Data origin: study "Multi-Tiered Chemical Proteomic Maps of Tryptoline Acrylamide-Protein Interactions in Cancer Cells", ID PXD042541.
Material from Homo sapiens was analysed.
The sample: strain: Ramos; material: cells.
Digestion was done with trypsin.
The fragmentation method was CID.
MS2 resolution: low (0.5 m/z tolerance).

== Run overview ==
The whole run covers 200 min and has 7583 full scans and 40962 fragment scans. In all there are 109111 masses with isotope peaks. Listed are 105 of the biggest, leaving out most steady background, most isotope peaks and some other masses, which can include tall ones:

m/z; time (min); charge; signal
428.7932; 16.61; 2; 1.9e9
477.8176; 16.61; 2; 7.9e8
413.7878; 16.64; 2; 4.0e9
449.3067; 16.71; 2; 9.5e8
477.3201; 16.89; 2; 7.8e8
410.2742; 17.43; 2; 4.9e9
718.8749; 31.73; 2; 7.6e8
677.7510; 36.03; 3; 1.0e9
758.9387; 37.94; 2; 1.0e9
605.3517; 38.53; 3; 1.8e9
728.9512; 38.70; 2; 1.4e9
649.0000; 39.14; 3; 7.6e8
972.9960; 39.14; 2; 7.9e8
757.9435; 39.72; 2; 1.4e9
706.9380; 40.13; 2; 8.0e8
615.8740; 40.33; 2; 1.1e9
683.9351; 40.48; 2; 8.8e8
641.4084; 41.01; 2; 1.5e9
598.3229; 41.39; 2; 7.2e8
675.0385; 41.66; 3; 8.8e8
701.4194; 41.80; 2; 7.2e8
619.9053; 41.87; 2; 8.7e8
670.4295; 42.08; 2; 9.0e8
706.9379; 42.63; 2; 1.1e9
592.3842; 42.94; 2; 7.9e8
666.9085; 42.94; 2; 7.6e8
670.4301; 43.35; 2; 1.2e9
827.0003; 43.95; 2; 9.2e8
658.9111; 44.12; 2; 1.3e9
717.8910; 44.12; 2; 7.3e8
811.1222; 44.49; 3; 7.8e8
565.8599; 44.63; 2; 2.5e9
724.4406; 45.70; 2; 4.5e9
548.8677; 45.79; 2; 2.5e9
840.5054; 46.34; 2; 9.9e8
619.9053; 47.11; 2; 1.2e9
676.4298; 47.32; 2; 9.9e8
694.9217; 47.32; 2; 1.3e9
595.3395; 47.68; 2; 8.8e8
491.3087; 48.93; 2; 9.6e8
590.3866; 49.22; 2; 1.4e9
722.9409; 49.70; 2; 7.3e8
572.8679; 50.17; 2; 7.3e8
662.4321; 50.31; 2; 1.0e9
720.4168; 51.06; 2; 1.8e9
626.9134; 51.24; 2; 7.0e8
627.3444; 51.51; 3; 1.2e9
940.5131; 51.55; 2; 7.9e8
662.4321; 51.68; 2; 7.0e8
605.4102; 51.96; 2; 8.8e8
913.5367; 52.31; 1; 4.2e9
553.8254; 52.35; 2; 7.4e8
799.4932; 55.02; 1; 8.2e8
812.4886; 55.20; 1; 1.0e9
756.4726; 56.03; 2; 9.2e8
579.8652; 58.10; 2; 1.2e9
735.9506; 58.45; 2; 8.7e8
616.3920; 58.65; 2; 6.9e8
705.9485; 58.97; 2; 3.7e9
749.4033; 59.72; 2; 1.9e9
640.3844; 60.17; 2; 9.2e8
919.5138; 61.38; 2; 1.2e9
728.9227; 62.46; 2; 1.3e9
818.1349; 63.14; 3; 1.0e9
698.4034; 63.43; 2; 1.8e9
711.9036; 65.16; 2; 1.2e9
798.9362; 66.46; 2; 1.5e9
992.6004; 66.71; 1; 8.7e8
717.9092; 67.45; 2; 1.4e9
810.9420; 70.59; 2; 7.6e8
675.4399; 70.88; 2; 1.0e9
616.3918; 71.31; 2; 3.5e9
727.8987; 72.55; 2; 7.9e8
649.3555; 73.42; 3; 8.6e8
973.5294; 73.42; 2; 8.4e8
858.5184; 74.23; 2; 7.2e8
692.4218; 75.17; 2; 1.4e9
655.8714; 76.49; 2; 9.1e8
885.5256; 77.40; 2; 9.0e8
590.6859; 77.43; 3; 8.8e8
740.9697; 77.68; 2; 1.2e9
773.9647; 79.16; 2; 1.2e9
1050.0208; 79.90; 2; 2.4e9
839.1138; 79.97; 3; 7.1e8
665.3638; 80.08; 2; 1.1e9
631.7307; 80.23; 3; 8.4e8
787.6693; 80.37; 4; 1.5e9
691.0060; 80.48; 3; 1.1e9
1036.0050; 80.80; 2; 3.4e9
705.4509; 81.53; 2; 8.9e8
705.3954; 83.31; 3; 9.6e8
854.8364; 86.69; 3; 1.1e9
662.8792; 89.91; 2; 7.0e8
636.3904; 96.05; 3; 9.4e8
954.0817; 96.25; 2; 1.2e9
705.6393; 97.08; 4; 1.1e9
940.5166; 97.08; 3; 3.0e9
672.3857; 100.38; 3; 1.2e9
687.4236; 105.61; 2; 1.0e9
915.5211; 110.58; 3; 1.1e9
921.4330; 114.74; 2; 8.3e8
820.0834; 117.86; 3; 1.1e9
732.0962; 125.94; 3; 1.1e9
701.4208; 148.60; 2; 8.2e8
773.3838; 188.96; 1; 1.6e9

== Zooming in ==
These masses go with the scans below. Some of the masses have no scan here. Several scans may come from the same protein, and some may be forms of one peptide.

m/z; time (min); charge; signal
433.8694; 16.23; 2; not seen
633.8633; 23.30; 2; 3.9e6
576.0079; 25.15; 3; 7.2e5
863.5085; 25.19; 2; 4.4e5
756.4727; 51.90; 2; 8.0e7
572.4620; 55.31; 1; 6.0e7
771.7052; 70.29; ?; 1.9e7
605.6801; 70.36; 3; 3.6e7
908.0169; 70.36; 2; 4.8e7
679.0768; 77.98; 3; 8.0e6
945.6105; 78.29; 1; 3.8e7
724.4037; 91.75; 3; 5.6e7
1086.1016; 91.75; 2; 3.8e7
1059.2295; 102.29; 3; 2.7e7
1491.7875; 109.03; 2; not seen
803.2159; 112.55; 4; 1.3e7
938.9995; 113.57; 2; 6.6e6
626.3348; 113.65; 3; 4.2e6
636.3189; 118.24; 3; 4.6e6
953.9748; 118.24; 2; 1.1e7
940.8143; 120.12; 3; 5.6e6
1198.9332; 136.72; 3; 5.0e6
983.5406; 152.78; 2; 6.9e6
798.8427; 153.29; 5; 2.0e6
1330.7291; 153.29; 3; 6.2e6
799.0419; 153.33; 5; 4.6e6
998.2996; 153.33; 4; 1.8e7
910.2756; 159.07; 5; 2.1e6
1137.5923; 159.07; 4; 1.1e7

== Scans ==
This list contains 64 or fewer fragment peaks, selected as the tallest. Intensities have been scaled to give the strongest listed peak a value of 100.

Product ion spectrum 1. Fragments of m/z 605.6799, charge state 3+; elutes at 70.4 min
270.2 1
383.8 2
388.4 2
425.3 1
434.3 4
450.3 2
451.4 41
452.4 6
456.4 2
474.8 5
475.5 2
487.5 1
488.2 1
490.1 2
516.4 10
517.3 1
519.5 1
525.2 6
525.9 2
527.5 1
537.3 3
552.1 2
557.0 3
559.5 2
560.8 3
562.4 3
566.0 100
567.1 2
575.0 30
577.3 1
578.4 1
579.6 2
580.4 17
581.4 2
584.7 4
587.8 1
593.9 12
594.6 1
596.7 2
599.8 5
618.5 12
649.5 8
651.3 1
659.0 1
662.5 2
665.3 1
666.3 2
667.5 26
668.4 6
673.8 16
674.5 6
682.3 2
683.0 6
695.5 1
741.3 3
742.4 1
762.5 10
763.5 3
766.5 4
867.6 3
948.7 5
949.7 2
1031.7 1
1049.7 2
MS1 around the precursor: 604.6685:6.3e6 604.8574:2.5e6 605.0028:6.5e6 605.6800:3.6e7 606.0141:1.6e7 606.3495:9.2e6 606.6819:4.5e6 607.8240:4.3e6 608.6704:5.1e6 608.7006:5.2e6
Interpreted peaks: 451.4: y(1)+, 452.4: y(1)+ M+1, 474.8: b(5)++, 516.4: b(6)-H2O++, 562.4: y(2)-H2O+, 566.0: b(7)-H2O++, 575.0: b(7)++, 580.4: y(2)+, 581.4: y(2)+ M+1, 599.8: precursor-H2O+++, 618.5: b(8)++, 649.5: b(3)+ or y(3)-H2O+, 667.5: y(3)+, 668.4: y(3)+ M+1, 673.8: b(9)-H2O++, 762.5: b(4)+, 763.5: b(4)+ M+1, 766.5: y(4)+, 867.6: y(5)+, 948.7: b(5)+, 949.7: b(5)+ M+1, 1049.7: b(6)+
Best candidate: [+304.2071]-ETNIWTVSEK[+304.2071]
Certainty: 0.99
From: Helicase POLQ-like (HELQ, Q8TDG4)

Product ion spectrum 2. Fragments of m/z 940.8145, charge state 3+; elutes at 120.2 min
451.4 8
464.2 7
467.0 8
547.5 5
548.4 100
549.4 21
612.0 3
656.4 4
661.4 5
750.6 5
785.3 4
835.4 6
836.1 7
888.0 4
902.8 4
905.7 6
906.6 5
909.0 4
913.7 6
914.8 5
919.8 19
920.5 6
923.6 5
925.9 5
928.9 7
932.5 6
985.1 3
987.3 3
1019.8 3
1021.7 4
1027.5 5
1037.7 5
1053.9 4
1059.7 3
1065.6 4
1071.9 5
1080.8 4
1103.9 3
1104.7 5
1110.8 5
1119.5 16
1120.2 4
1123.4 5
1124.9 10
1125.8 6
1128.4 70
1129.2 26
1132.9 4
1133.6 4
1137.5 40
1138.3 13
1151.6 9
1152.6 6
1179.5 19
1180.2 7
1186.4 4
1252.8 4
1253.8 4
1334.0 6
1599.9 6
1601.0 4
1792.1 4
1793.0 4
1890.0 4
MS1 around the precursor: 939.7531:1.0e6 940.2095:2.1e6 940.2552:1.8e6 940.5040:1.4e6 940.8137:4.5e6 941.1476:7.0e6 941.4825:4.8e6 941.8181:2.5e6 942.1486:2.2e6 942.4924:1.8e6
Interpreted peaks: 451.4: y(1)+, 464.2: b(5)+, 467.0: y(6)++, 548.4: y(2)+, 549.4: y(2)+ M+1, 923.6: b(10)+, 932.5: y(6)+, 1080.8: b(22)++, 1128.4: b(23)-H2O++, 1137.5: b(23)++, 1151.6: b(12)+, 1152.6: b(12)+ M+1, 1179.5: y(20)++, 1252.8: b(13)+, 1599.9: b(16)+, 1601.0: b(16)+ M+1
Best candidate: FSASAPSSSTDITSFLSSDPSSLPK[+304.2071]
Certainty: 0.90
From: DNA polymerase eta (POLH, Q9Y253)

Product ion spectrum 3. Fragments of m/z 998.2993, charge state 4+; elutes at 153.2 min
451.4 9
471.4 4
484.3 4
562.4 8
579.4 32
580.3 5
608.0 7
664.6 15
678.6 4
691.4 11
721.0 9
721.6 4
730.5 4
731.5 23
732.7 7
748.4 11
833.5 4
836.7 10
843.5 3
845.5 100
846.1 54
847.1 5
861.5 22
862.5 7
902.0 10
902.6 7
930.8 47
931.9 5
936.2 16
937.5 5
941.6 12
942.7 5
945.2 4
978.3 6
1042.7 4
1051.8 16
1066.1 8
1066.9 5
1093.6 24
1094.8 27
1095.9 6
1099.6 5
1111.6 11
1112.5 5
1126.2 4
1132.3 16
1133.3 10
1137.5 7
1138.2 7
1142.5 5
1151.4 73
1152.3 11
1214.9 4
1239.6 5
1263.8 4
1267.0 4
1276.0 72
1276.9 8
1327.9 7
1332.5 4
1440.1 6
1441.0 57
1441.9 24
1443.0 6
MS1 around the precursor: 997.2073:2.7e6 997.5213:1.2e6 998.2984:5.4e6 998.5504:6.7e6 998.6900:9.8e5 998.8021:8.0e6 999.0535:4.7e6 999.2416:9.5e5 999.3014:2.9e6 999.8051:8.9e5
Interpreted peaks: 451.4: y(1)+, 562.4: y(2)-NH3+, 579.4: y(2)+, 580.3: y(2)+ M+1, 664.6: b(10)++, 678.6: y(3)+, 721.0: b(11)++, 731.5: b(4)+, 845.5: y(13)++, 902.0: y(14)++, 930.8: y(15)++, 941.6: b(6)+, 942.7: b(6)+ M+1, 1051.8: y(17)++, 1066.1: b(17)++, 1094.8: b(18)++, 1099.6: b(8)+, 1151.4: b(19)++, 1214.9: b(9)+, 1263.8: b(21)++, 1276.0: y(21)++, 1327.9: b(10)+, 1441.0: b(11)+
Best candidate: [+304.2071]-LQGQPISADLLPSTYIEGLPQGPTTAEETVQK[+304.2071]
Certainty: 0.90
From: DNA polymerase eta (POLH, Q9Y253)

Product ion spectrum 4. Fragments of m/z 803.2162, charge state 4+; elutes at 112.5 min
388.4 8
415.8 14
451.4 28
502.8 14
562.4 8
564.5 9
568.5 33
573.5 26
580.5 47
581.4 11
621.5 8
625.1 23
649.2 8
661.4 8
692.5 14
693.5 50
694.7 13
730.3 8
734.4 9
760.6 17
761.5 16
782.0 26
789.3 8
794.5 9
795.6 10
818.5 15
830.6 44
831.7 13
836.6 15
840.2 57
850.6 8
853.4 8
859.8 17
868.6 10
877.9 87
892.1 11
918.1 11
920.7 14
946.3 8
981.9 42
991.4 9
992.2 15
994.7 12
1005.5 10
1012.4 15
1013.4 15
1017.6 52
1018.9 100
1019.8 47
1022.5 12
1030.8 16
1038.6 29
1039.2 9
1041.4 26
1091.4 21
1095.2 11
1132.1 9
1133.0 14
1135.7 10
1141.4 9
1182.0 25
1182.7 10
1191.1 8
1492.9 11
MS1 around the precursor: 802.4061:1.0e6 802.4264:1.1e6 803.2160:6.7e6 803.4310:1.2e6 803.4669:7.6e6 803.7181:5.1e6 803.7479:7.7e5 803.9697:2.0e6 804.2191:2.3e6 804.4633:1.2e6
Interpreted peaks: 451.4: y(1)+, 562.4: y(2)-H2O+, 568.5: b(7)++, 573.5: y(10)+++, 580.5: y(2)+, 581.4: y(2)+ M+1, 692.5: y(13)+++, 693.5: y(3)+, 694.7: y(3)+ M+1, 730.3: y(14)+++, 818.5: b(5)-H2O+, 830.6: y(4)+, 831.7: y(4)+ M+1, 836.6: b(5)+, 840.2: b(17)+++, 850.6: y(17)+++ or y(10)-H2O++, 859.8: y(10)++, 877.9: b(18)+++, 981.9: y(12)++, 1022.5: b(6)+, 1030.8: y(6)+, 1038.6: y(13)++, 1041.4: b(13)++, 1095.2: y(14)++, 1135.7: b(7)+, 1141.4: b(15)++, 1182.0: b(16)-H2O++, 1191.1: b(16)++, 1492.9: b(10)+
Best candidate: [+304.2071]-VEESSWLIEDGK[+304.2071]VVTVHLEK[+304.2071]
Certainty: 0.99
From: Nuclear migration protein nudC (NUDC, Q9Y266)

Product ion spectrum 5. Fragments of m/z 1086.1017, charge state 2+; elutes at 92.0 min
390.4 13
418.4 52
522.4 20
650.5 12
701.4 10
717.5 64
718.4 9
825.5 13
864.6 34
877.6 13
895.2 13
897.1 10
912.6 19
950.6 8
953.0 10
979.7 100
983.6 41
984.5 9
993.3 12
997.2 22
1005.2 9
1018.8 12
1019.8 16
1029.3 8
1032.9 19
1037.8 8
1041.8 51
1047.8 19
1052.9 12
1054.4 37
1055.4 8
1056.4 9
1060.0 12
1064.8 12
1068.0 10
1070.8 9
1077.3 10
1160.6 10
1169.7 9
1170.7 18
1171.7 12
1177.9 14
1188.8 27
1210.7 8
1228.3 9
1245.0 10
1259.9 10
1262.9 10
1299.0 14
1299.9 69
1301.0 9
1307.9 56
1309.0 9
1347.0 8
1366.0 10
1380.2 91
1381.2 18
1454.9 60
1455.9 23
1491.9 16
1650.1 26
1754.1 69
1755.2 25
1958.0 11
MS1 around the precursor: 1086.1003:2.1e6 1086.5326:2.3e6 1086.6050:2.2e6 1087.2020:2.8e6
Interpreted peaks: 390.4: a(1)+, 418.4: b(1)+, 522.4: y(2)+, 717.5: b(4)+, 718.4: b(4)+ M+1, 825.5: y(5)+, 864.6: b(5)+, 877.6: y(15)++, 912.6: y(6)+, 983.6: y(7)+, 984.5: y(7)+ M+1, 1041.8: b(15)++, 1064.8: y(8)-H2O+, 1077.3: precursor-H2O++, 1170.7: b(9)-H2O+, 1171.7: b(9)-H2O+ M+1, 1188.8: b(9)+, 1210.7: y(10)+, 1259.9: b(10)+, 1307.9: y(11)+, 1309.0: y(11)+ M+1, 1347.0: b(11)+, 1454.9: y(12)+, 1455.9: y(12)+ M+1, 1650.1: b(14)+, 1754.1: y(15)+, 1755.2: y(15)+ M+1
Best candidate: [+304.2071]-LPSDFPGAVASSTDK[+304.2071]A
Certainty: 0.99
From: Helicase POLQ-like (HELQ, Q8TDG4)

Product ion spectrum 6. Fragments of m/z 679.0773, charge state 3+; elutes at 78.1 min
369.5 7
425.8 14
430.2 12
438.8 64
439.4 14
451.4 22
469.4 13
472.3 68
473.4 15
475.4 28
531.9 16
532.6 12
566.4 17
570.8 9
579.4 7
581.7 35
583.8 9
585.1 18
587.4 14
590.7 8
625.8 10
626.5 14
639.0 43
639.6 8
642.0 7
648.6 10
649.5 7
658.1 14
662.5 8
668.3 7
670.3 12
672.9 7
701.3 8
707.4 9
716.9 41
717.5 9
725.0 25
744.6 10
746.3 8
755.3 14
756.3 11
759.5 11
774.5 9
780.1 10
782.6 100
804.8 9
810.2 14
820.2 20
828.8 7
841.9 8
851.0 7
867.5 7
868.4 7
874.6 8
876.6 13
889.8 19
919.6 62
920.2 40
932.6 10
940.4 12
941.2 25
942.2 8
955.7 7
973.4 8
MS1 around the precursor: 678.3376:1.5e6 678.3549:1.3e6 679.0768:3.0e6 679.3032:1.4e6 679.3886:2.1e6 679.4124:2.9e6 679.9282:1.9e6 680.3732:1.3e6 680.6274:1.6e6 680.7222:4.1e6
Interpreted peaks: 369.5: b(1)++, 425.8: b(2)++, 472.3: y(4)+, 473.4: y(4)+ M+1, 475.4: b(3)++, 531.9: b(4)++, 581.7: b(5)++, 587.4: y(5)+, 639.0: b(6)++, 725.0: b(8)++, 759.5: y(7)+, 782.6: b(9)++, 874.6: y(8)+, 932.6: b(3)-NH3+, 973.4: y(9)+
Best candidate: [+304.2071]-K[+304.2071]LVIVN[+0.9840]GDDPLSR
Certainty: 0.98
From: DNA-directed RNA polymerase II subunit RPB1 (POLR2A, P24928)

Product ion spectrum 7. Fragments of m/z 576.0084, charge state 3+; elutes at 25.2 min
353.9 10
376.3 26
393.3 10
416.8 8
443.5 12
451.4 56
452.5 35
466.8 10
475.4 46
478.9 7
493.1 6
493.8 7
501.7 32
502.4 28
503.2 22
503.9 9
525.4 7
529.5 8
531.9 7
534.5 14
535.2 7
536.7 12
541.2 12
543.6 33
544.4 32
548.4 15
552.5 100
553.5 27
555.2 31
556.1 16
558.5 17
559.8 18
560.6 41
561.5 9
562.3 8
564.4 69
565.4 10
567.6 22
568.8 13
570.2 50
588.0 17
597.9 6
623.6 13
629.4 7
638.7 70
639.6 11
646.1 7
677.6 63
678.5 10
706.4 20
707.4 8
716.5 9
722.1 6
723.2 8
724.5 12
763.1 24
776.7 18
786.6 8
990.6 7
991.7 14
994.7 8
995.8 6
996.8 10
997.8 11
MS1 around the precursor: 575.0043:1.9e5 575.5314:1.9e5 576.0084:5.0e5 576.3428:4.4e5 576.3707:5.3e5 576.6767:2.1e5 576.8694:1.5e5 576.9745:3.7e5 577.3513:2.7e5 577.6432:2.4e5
Interpreted peaks: 416.8: b(6)++, 443.5: b(7)-H2O++, 451.4: y(1)+, 501.7: b(8)++, 534.5: b(2)+ or y(2)-H2O+, 543.6: b(9)-H2O++, 552.5: b(9)++ or y(2)+, 570.2: precursor-H2O+++, 588.0: b(10)++ or y(10)-H2O++, 623.6: y(3)+, 629.4: b(11)-H2O++, 638.7: b(11)++, 706.4: y(4)-H2O+, 707.4: y(4)-H2O+ M+1, 724.5: y(4)+, 991.7: y(7)+
Best candidate: [+304.2071]-TQGSGPAVTATK[+304.2071]
Certainty: 0.99
From: DNA polymerase eta (POLH, Q9Y253)

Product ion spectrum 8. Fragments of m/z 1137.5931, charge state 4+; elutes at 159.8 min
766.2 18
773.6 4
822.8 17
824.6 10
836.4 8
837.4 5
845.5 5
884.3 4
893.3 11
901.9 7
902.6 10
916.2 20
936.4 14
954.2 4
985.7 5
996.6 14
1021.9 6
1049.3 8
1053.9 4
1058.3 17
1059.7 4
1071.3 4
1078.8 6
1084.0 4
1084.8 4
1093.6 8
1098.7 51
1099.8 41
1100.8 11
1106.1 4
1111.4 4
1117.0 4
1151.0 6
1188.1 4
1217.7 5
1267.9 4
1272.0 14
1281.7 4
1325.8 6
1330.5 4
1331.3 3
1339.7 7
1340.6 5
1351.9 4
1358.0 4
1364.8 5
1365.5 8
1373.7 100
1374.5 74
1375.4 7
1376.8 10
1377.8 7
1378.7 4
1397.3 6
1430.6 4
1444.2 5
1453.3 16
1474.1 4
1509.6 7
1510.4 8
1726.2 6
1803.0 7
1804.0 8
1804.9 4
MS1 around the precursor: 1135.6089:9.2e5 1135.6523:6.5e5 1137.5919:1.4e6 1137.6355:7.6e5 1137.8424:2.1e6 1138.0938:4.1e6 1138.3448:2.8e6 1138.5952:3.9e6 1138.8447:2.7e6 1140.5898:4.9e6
Interpreted peaks: 766.2: y(13)++, 822.8: y(14)++, 916.2: y(24)+++, 936.4: y(16)++, 985.7: y(17)++, 1058.3: y(28)+++ or b(19)++, 1098.7: y(12)+, 1099.8: y(12)+ M+1, 1373.7: y(24)++, 1376.8: b(12)+, 1377.8: b(12)+ M+1, 1803.0: b(16)+, 1804.0: b(16)+ M+1
Best candidate: IDSYQEPFTHSAPESIPDTFEDAVNILK[+304.2071]PSTIIGVAGAGR
Certainty: 0.90
From: NAD-dependent malic enzyme, mitochondrial (ME2, P23368)

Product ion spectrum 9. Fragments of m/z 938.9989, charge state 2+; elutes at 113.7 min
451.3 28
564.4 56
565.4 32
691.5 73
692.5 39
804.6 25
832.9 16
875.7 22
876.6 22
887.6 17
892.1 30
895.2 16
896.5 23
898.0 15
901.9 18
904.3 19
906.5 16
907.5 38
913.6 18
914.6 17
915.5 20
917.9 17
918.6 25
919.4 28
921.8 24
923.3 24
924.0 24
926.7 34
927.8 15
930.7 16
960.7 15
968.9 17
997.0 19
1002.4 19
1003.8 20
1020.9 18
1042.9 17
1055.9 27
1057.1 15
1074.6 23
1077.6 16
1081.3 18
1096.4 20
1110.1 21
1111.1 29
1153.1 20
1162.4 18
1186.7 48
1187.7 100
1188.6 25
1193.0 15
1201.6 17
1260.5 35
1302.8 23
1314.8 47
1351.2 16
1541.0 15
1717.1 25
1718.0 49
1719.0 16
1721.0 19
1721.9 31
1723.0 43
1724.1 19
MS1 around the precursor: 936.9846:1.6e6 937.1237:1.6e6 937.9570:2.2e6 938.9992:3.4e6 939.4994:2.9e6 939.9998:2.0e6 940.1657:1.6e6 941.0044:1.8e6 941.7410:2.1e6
Interpreted peaks: 451.3: y(3)+, 564.4: y(4)+, 691.5: b(4)+, 692.5: b(4)+ M+1, 804.6: b(5)+, 875.7: b(6)+, 1002.4: y(7)+, 1186.7: y(9)+
Best candidate: [+304.2071]-GTIDLAYC[+57.0215]DILYR
Certainty: 0.90
From: Helicase POLQ-like (HELQ, Q8TDG4)

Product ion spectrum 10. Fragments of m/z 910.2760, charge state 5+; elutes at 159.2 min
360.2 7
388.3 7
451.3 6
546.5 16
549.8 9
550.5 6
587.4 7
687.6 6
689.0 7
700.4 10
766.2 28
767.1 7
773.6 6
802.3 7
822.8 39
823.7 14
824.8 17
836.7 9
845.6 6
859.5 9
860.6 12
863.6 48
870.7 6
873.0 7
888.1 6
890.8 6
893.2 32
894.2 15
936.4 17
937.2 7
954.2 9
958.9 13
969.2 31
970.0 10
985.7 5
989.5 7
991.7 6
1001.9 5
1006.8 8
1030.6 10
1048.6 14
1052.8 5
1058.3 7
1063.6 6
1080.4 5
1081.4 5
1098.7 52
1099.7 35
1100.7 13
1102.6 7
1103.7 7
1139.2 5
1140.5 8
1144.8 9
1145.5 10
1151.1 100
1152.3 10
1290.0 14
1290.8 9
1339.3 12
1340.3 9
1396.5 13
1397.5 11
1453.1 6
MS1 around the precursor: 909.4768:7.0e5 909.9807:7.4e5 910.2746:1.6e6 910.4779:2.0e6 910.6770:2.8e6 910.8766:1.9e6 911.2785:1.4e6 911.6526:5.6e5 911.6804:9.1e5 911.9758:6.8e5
The same neutral mass as scan 8, in a different charge state. The peaks in common include scan 8's y(12)+, y(13)++, y(14)++, y(16)++ and y(17)++.
Interpreted peaks: 360.2: y(4)+, 451.3: a(4)+, 549.8: y(12)++, 587.4: y(7)+, 689.0: b(12)++, 700.4: y(8)+, 766.2: y(13)++, 822.8: y(14)++, 936.4: y(16)++, 985.7: y(17)++, 1063.6: b(9)-H2O+, 1081.4: b(9)+, 1098.7: y(12)+, 1099.7: y(12)+ M+1, 1290.0: b(23)++, 1339.3: b(24)++, 1396.5: b(25)++
Best candidate: IDSYQEPFTHSAPESIPDTFEDAVNILK[+304.2071]PSTIIGVAGAGR
Certainty: 0.90
From: NAD-dependent malic enzyme, mitochondrial (ME2, P23368)

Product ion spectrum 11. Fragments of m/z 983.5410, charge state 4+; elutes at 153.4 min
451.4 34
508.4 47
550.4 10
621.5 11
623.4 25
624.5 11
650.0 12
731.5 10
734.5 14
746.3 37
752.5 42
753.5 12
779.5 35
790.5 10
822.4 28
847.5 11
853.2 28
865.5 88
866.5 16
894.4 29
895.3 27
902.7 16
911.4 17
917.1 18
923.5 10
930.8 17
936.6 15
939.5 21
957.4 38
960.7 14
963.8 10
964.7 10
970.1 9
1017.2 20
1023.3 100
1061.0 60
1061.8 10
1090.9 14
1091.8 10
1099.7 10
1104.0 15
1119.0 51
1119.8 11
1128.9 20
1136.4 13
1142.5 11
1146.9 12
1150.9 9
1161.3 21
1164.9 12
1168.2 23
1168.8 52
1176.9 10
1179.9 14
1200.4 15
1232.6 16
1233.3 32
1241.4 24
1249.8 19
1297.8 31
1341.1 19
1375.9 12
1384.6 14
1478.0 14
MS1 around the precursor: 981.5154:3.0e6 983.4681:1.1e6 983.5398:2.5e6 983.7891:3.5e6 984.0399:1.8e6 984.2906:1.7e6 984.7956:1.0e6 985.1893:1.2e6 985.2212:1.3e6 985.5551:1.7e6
Interpreted peaks: 451.4: y(1)+, 508.4: y(2)+, 623.4: y(3)+, 624.5: y(3)+ M+1, 734.5: y(4)-H2O+ or y(10)++, 752.5: y(4)+, 847.5: y(5)-H2O+, 853.2: b(13)++, 865.5: y(5)+, 866.5: y(5)+ M+1, 902.7: b(14)++, 1119.0: b(15)++, 1168.2: b(16)++, 1232.6: b(17)++, 1341.1: b(19)++, 1384.6: b(20)++
Best candidate: [+304.2071]-GQPAIIDGELYNEVK[+304.2071]VEESSWLIEDGK[+304.2071]
Certainty: 0.90
From: Nuclear migration protein nudC (NUDC, Q9Y266)

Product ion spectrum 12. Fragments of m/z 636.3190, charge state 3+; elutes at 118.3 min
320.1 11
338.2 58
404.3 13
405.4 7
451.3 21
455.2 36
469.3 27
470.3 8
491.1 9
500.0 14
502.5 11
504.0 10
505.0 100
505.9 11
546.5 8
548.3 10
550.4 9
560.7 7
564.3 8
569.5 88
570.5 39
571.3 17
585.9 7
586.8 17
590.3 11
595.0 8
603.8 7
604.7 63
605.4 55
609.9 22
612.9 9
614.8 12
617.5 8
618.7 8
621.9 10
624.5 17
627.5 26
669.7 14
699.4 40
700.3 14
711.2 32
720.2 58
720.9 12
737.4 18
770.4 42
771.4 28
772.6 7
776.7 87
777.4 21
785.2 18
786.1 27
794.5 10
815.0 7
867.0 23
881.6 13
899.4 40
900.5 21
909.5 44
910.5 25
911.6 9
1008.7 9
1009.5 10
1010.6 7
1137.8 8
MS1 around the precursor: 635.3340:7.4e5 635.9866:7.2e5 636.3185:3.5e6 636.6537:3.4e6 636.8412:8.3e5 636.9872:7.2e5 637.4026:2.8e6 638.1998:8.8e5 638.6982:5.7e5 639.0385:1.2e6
Interpreted peaks: 338.2: y(2)+, 404.3: b(1)+, 451.3: y(3)-H2O+, 469.3: y(3)+, 470.3: y(3)+ M+1, 500.0: y(8)++, 505.0: b(6)++, 569.5: b(7)++, 585.9: y(10)++, 590.3: b(2)+, 604.7: b(8)++, 669.7: b(9)++, 699.4: y(5)+, 700.3: y(5)+ M+1, 720.2: b(10)++, 737.4: b(3)+, 770.4: y(6)+, 776.7: b(11)-H2O++, 794.5: b(4)+, 867.0: b(12)++, 899.4: y(7)+, 900.5: y(7)+ M+1, 909.5: b(5)+, 910.5: b(5)+ M+1, 1137.8: b(7)+
Best candidate: [+304.2071]-VWFGDVEAETMYR
Certainty: 0.99
From: Recombining binding protein suppressor of hairless (RBPJ, Q06330) (or a close relative)

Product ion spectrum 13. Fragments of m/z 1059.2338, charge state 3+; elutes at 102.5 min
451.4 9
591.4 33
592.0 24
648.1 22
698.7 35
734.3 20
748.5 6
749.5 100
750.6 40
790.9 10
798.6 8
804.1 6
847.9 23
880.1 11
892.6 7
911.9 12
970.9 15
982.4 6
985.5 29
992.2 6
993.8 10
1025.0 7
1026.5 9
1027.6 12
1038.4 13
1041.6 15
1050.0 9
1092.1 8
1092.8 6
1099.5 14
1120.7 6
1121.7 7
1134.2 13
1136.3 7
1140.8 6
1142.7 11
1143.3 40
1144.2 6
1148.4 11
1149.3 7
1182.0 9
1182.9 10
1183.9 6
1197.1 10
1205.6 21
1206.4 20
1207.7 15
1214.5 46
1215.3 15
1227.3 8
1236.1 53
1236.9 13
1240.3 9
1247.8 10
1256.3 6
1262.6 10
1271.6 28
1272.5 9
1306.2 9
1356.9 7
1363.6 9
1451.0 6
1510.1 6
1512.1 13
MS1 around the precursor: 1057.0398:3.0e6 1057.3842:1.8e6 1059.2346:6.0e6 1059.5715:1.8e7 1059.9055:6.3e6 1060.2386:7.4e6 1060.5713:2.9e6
Interpreted peaks: 451.4: y(1)+, 591.4: y(5)++, 648.1: y(6)++, 698.7: y(7)++, 749.5: y(4)+, 750.6: y(4)+ M+1, 847.9: y(18)+++ or y(10)++, 892.6: b(9)+, 911.9: y(11)++, 985.5: y(12)++, 1050.0: y(13)++, 1099.5: y(14)++, 1142.7: y(15)++, 1182.0: y(5)+, 1214.5: b(20)++, 1236.1: y(17)++, 1271.6: y(18)++, 1306.2: b(22)++, 1363.6: b(23)++
Best candidate: YGEDGLAGESVEFQNLATLK[+304.2071]PSNK[+304.2071]
Certainty: 0.99
From: DNA-directed RNA polymerase II subunit RPB1 (POLR2A, P24928)

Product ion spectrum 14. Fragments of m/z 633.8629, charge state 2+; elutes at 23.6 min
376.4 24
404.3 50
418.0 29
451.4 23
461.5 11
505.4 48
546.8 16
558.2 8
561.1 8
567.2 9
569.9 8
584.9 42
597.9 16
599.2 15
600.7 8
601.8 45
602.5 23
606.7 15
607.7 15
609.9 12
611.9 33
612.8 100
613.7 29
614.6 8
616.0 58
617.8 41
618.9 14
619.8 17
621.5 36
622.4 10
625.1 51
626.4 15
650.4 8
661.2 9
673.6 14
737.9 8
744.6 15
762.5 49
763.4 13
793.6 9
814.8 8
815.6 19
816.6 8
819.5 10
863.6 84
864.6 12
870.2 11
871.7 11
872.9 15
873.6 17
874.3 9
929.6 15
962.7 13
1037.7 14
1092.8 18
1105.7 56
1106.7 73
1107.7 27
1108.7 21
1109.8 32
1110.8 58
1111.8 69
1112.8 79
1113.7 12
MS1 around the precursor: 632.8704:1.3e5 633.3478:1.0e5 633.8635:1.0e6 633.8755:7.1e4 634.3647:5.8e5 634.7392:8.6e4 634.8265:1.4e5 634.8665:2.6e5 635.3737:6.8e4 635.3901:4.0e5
Interpreted peaks: 376.4: a(1)+, 404.3: b(1)+, 505.4: b(2)+, 602.5: b(3)+, 625.1: precursor-H2O++, 673.6: b(4)+, 744.6: b(5)+, 762.5: y(7)+, 763.4: y(7)+ M+1, 815.6: b(6)+, 816.6: b(6)+ M+1, 863.6: y(8)+, 864.6: y(8)+ M+1, 929.6: b(7)+, 1092.8: b(8)+
Best candidate: [+304.2071]-VTPAAANYR
Certainty: 0.99
From: TRAF-type zinc finger domain-containing protein 1 (TRAFD1, O14545)

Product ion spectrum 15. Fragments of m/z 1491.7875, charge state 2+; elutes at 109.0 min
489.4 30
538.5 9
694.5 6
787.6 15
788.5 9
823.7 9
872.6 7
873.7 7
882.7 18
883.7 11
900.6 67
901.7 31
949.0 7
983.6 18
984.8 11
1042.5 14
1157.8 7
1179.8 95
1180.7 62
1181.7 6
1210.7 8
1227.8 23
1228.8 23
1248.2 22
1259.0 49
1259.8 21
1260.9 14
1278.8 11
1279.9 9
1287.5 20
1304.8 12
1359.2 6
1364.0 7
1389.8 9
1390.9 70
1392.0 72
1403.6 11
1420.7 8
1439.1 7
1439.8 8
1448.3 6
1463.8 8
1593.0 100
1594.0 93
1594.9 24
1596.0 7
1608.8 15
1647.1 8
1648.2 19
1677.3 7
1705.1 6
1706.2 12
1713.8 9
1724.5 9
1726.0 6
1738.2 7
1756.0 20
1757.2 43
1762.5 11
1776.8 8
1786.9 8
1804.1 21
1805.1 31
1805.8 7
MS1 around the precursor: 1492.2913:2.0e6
Interpreted peaks: 489.4: b(2)+, 538.5: y(2)+, 694.5: y(4)+, 787.6: b(5)+, 788.5: b(5)+ M+1, 823.7: y(5)+, 872.6: a(6)+, 882.7: b(6)-H2O+, 900.6: b(6)+, 901.7: b(6)+ M+1, 983.6: y(6)+, 984.8: y(6)+ M+1, 1179.8: y(8)+, 1180.7: y(8)+ M+1, 1210.7: b(9)-NH3+, 1227.8: b(9)+, 1278.8: y(9)+, 1279.9: y(9)+ M+1, 1390.9: b(10)+, 1392.0: b(10)+ M+1, 1593.0: y(12)+, 1594.0: y(12)+ M+1, 1705.1: b(13)+, 1756.0: y(13)+, 1804.1: b(14)+
Best candidate: [+304.2071]-ALPNSLPTEYPGC[+57.0215]VPVC[+57.0215]EGVSK[+304.2071]
Certainty: 0.99
From: DNA polymerase eta (POLH, Q9Y253)

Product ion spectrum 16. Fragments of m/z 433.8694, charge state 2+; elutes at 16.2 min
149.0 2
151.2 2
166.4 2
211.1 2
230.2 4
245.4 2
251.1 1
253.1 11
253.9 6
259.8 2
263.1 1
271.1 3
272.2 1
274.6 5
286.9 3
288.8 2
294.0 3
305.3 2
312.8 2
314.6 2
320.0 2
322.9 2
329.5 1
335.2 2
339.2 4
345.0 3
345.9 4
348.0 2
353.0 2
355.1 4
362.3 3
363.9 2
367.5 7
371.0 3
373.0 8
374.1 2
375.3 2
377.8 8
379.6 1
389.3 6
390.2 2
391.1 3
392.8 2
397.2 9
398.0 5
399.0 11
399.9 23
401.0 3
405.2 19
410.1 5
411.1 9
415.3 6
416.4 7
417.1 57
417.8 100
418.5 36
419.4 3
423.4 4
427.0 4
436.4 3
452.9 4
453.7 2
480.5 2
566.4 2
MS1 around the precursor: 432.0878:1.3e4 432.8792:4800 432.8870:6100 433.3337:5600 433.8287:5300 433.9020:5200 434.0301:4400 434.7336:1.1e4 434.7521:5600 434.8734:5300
Interpreted peaks: nothing assigned
Best candidate: unknown

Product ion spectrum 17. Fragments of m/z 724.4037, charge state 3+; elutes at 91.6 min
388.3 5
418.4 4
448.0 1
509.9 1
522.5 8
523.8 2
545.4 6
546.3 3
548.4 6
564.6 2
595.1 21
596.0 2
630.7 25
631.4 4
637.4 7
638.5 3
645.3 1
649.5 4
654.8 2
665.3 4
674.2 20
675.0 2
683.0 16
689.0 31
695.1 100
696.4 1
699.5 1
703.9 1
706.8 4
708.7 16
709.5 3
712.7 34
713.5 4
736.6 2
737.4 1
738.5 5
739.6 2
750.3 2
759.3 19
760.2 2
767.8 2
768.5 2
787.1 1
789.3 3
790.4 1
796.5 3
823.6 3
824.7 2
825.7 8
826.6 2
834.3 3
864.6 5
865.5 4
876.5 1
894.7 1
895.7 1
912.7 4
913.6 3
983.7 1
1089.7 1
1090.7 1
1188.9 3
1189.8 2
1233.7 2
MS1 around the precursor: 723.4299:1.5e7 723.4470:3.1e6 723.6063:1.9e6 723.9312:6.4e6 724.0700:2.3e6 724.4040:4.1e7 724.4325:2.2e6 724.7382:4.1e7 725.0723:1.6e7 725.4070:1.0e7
The same neutral mass as scan 5, at another charge and at about the same time. Recurring here: that scan's b(1)+, b(5)+, b(9)+, y(2)+ and y(6)+.
Interpreted peaks: 418.4: b(1)+, 522.5: y(2)+, 545.4: b(8)++, 595.1: b(9)++, 630.7: b(10)++, 637.4: y(3)+, 638.5: y(3)+ M+1, 674.2: b(11)++, 708.7: b(12)-H2O++, 738.5: y(4)+, 739.6: y(4)+ M+1, 759.3: b(13)-H2O++, 825.7: b(14)++ or y(5)+, 864.6: b(5)+, 912.7: y(6)+, 913.6: y(6)+ M+1, 1188.9: b(9)+, 1189.8: b(9)+ M+1
Best candidate: [+304.2071]-LPSDFPGAVASSTDK[+304.2071]A
Certainty: 0.90
From: Helicase POLQ-like (HELQ, Q8TDG4)

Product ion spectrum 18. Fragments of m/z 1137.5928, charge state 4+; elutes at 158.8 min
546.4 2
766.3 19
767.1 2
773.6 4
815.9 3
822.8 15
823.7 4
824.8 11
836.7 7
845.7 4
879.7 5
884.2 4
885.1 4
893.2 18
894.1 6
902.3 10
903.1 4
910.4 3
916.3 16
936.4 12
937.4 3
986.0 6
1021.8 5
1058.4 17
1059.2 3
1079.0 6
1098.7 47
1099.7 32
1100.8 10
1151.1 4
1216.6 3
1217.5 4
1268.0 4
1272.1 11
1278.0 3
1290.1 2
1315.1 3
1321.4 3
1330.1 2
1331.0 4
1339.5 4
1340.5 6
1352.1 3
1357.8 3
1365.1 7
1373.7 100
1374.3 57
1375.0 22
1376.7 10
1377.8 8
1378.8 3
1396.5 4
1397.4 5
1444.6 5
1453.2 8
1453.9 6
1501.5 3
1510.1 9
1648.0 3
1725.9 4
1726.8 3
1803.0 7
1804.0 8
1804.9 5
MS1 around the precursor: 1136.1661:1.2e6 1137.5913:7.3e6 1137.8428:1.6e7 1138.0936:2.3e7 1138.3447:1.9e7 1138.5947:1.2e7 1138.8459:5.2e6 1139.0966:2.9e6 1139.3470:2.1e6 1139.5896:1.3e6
Same precursor as scan 8. The peaks in common include scan 8's b(12)+, b(16)+, y(12)+, y(13)++, y(14)++, y(16)++, y(24)++ and y(24)+++.
Interpreted peaks: 766.3: y(13)++, 822.8: y(14)++, 893.2: b(16)-H2O++, 902.3: b(16)++, 916.3: y(24)+++, 936.4: y(16)++, 1058.4: y(28)+++ or b(19)++, 1079.0: y(19)++, 1098.7: y(12)+, 1099.7: y(12)+ M+1, 1373.7: y(24)++, 1376.7: b(12)+, 1377.8: b(12)+ M+1, 1803.0: b(16)+, 1804.0: b(16)+ M+1
Best candidate: IDSYQEPFTHSAPESIPDTFEDAVNILK[+304.2071]PSTIIGVAGAGR
Certainty: 0.90
From: NAD-dependent malic enzyme, mitochondrial (ME2, P23368)

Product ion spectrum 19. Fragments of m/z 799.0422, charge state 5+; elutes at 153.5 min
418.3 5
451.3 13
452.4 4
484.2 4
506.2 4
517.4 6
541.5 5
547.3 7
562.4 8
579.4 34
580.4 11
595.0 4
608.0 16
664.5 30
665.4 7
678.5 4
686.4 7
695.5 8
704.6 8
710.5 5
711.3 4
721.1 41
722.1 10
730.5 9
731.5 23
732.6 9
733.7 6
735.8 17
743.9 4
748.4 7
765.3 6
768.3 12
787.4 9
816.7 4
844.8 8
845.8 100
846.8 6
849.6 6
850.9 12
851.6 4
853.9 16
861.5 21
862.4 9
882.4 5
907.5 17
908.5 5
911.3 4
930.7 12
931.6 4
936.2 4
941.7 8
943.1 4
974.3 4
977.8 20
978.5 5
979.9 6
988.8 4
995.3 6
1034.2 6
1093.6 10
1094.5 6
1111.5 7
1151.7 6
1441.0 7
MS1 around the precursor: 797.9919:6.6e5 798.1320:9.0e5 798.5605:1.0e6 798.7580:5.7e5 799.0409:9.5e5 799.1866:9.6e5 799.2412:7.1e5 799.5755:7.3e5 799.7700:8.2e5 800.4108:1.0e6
Interpreted peaks: 418.3: b(1)+, 451.3: y(1)+, 452.4: y(1)+ M+1, 562.4: y(2)-NH3+, 579.4: y(2)+, 580.4: y(2)+ M+1, 608.0: b(9)++, 664.5: b(10)++, 678.5: y(3)+, 704.6: y(10)++, 721.1: b(11)++, 731.5: b(4)+, 732.6: b(4)+ M+1, 845.8: y(13)++, 930.7: y(15)++, 941.7: b(6)+, 1441.0: b(11)+
Best candidate: [+304.2071]-LQGQPISADLLPSTYIEGLPQGPTTAEETVQK[+304.2071] selected as M+1
Certainty: 0.90
From: DNA polymerase eta (POLH, Q9Y253)

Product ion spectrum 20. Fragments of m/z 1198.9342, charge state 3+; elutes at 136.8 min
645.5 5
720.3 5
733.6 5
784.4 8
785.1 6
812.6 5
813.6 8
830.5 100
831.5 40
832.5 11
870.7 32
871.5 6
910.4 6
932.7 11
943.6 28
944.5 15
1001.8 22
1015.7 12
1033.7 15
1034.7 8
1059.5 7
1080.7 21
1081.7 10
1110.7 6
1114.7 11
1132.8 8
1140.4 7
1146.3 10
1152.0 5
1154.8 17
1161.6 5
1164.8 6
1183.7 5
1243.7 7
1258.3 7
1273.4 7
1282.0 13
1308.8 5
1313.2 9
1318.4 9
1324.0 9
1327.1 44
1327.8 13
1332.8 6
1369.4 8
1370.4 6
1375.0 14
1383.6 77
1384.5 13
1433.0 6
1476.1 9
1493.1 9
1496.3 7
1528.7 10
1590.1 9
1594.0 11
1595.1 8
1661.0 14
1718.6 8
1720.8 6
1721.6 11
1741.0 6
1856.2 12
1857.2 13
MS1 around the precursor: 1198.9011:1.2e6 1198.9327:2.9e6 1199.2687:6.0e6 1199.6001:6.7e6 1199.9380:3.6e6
Interpreted peaks: 645.5: b(3)+, 733.6: y(6)+, 784.4: y(13)++, 812.6: y(7)-H2O+, 813.6: y(7)-NH3+ or b(5)-H2O+, 830.5: y(7)+, 870.7: y(15)++, 932.7: b(6)+, 943.6: y(8)+, 944.5: y(8)+ M+1, 1001.8: y(17)++, 1015.7: b(7)-H2O+, 1033.7: b(7)+, 1034.7: b(7)+ M+1, 1080.7: y(9)+, 1081.7: y(9)+ M+1, 1258.3: b(20)++, 1282.0: y(22)++, 1327.1: b(21)++, 1383.6: b(22)++, 1476.1: y(26)++, 1594.0: b(12)+, 1595.1: b(12)+ M+1, 1741.0: b(13)+, 1856.2: b(14)+, 1857.2: b(14)+ M+1
Best candidate: [+304.2071]-LNLSVTTPYNADFDGDEMNLHLPQSLETR
Certainty: 0.99
From: DNA-directed RNA polymerase II subunit RPB1 (POLR2A, P24928)

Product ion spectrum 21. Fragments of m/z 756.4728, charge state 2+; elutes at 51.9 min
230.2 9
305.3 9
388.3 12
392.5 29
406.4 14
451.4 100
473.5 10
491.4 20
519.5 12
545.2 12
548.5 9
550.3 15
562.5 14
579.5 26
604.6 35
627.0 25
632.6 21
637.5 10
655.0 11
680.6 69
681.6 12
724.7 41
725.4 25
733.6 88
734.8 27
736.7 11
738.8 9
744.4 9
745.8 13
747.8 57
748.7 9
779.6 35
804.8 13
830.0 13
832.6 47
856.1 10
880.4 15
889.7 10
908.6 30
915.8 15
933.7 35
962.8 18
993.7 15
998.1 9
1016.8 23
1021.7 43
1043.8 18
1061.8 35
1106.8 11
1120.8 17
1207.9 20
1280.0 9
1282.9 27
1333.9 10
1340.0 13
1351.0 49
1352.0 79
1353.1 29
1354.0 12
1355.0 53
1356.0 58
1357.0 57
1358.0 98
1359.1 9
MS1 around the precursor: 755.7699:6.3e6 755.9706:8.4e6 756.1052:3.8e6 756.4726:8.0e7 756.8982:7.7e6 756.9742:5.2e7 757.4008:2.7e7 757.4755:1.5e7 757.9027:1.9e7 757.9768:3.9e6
Interpreted peaks: 392.5: b(1)+, 451.4: y(1)+, 473.5: b(2)-H2O+, 491.4: b(2)+, 562.5: y(2)-NH3+, 579.5: y(2)+, 604.6: b(3)+, 680.6: y(3)+, 681.6: y(3)+ M+1, 733.6: b(4)+, 747.8: precursor-H2O++, 779.6: y(4)+, 832.6: b(5)+, 908.6: y(5)+, 933.7: b(6)+, 1021.7: y(6)+, 1043.8: b(7)-H2O+, 1061.8: b(7)+, 1120.8: y(7)+
Best candidate: [+304.2071]-SVLEVTQK[+304.2071]
Certainty: 0.99
From: DNA polymerase eta (POLH, Q9Y253)

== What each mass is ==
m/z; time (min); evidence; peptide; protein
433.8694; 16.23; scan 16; no label; -
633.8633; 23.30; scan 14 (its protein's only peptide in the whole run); [+304.2071]-VTPAAANYR; TRAFD1 (rests on one peptide)
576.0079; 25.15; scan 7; [+304.2071]-TQGSGPAVTATK[+304.2071]; POLH
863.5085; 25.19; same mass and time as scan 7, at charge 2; [+304.2071]-TQGSGPAVTATK[+304.2071]; POLH
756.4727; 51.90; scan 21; [+304.2071]-SVLEVTQK[+304.2071]; POLH
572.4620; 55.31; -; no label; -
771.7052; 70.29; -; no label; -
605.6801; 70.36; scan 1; [+304.2071]-ETNIWTVSEK[+304.2071]; HELQ
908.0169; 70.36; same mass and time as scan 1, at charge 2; [+304.2071]-ETNIWTVSEK[+304.2071]; HELQ
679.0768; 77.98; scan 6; [+304.2071]-K[+304.2071]LVIVN[+0.9840]GDDPLSR; POLR2A
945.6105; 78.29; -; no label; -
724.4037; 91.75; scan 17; [+304.2071]-LPSDFPGAVASSTDK[+304.2071]A; HELQ
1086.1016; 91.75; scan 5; [+304.2071]-LPSDFPGAVASSTDK[+304.2071]A; HELQ
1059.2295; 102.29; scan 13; YGEDGLAGESVEFQNLATLK[+304.2071]PSNK[+304.2071]; POLR2A
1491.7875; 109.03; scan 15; [+304.2071]-ALPNSLPTEYPGC[+57.0215]VPVC[+57.0215]EGVSK[+304.2071]; POLH
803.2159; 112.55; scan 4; [+304.2071]-VEESSWLIEDGK[+304.2071]VVTVHLEK[+304.2071]; NUDC
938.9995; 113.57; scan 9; [+304.2071]-GTIDLAYC[+57.0215]DILYR; HELQ
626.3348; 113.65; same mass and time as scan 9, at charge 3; [+304.2071]-GTIDLAYC[+57.0215]DILYR; HELQ
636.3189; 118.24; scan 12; [+304.2071]-VWFGDVEAETMYR; RBPJ (or a close relative)
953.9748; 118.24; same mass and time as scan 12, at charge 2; [+304.2071]-VWFGDVEAETMYR; RBPJ (or a close relative)
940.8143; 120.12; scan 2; FSASAPSSSTDITSFLSSDPSSLPK[+304.2071]; POLH
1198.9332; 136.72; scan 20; [+304.2071]-LNLSVTTPYNADFDGDEMNLHLPQSLETR; POLR2A
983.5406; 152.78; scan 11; [+304.2071]-GQPAIIDGELYNEVK[+304.2071]VEESSWLIEDGK[+304.2071]; NUDC
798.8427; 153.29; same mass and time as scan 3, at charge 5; [+304.2071]-LQGQPISADLLPSTYIEGLPQGPTTAEETVQK[+304.2071]; POLH
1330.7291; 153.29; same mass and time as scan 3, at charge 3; [+304.2071]-LQGQPISADLLPSTYIEGLPQGPTTAEETVQK[+304.2071]; POLH
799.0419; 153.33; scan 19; [+304.2071]-LQGQPISADLLPSTYIEGLPQGPTTAEETVQK[+304.2071] selected as M+1; POLH
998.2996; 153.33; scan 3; [+304.2071]-LQGQPISADLLPSTYIEGLPQGPTTAEETVQK[+304.2071]; POLH
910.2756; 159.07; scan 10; IDSYQEPFTHSAPESIPDTFEDAVNILK[+304.2071]PSTIIGVAGAGR; ME2
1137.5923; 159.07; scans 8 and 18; IDSYQEPFTHSAPESIPDTFEDAVNILK[+304.2071]PSTIIGVAGAGR; ME2

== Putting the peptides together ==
- Scans 1, 5, 9 and 17: 3 peptides of Helicase POLQ-like (HELQ, Q8TDG4). These scans cover residues 840-852, 947-956 and 1086-1101 of its 1101 residues.
- Scans 2, 3, 7, 15, 19 and 21: 5 peptides of DNA polymerase eta (POLH, Q9Y253). These scans cover residues 132-163, 429-453, 463-474, 562-583 and 612-619 of its 713 residues.
- Scans 4 and 11: 2 peptides of Nuclear migration protein nudC (NUDC, Q9Y266). These scans cover residues 213-247 of its 331 residues.
- Scans 6, 13 and 20: 3 peptides of DNA-directed RNA polymerase II subunit RPB1 (POLR2A, P24928). These scans cover residues 484-512, 891-914 and 1019-1031 of its 1970 residues.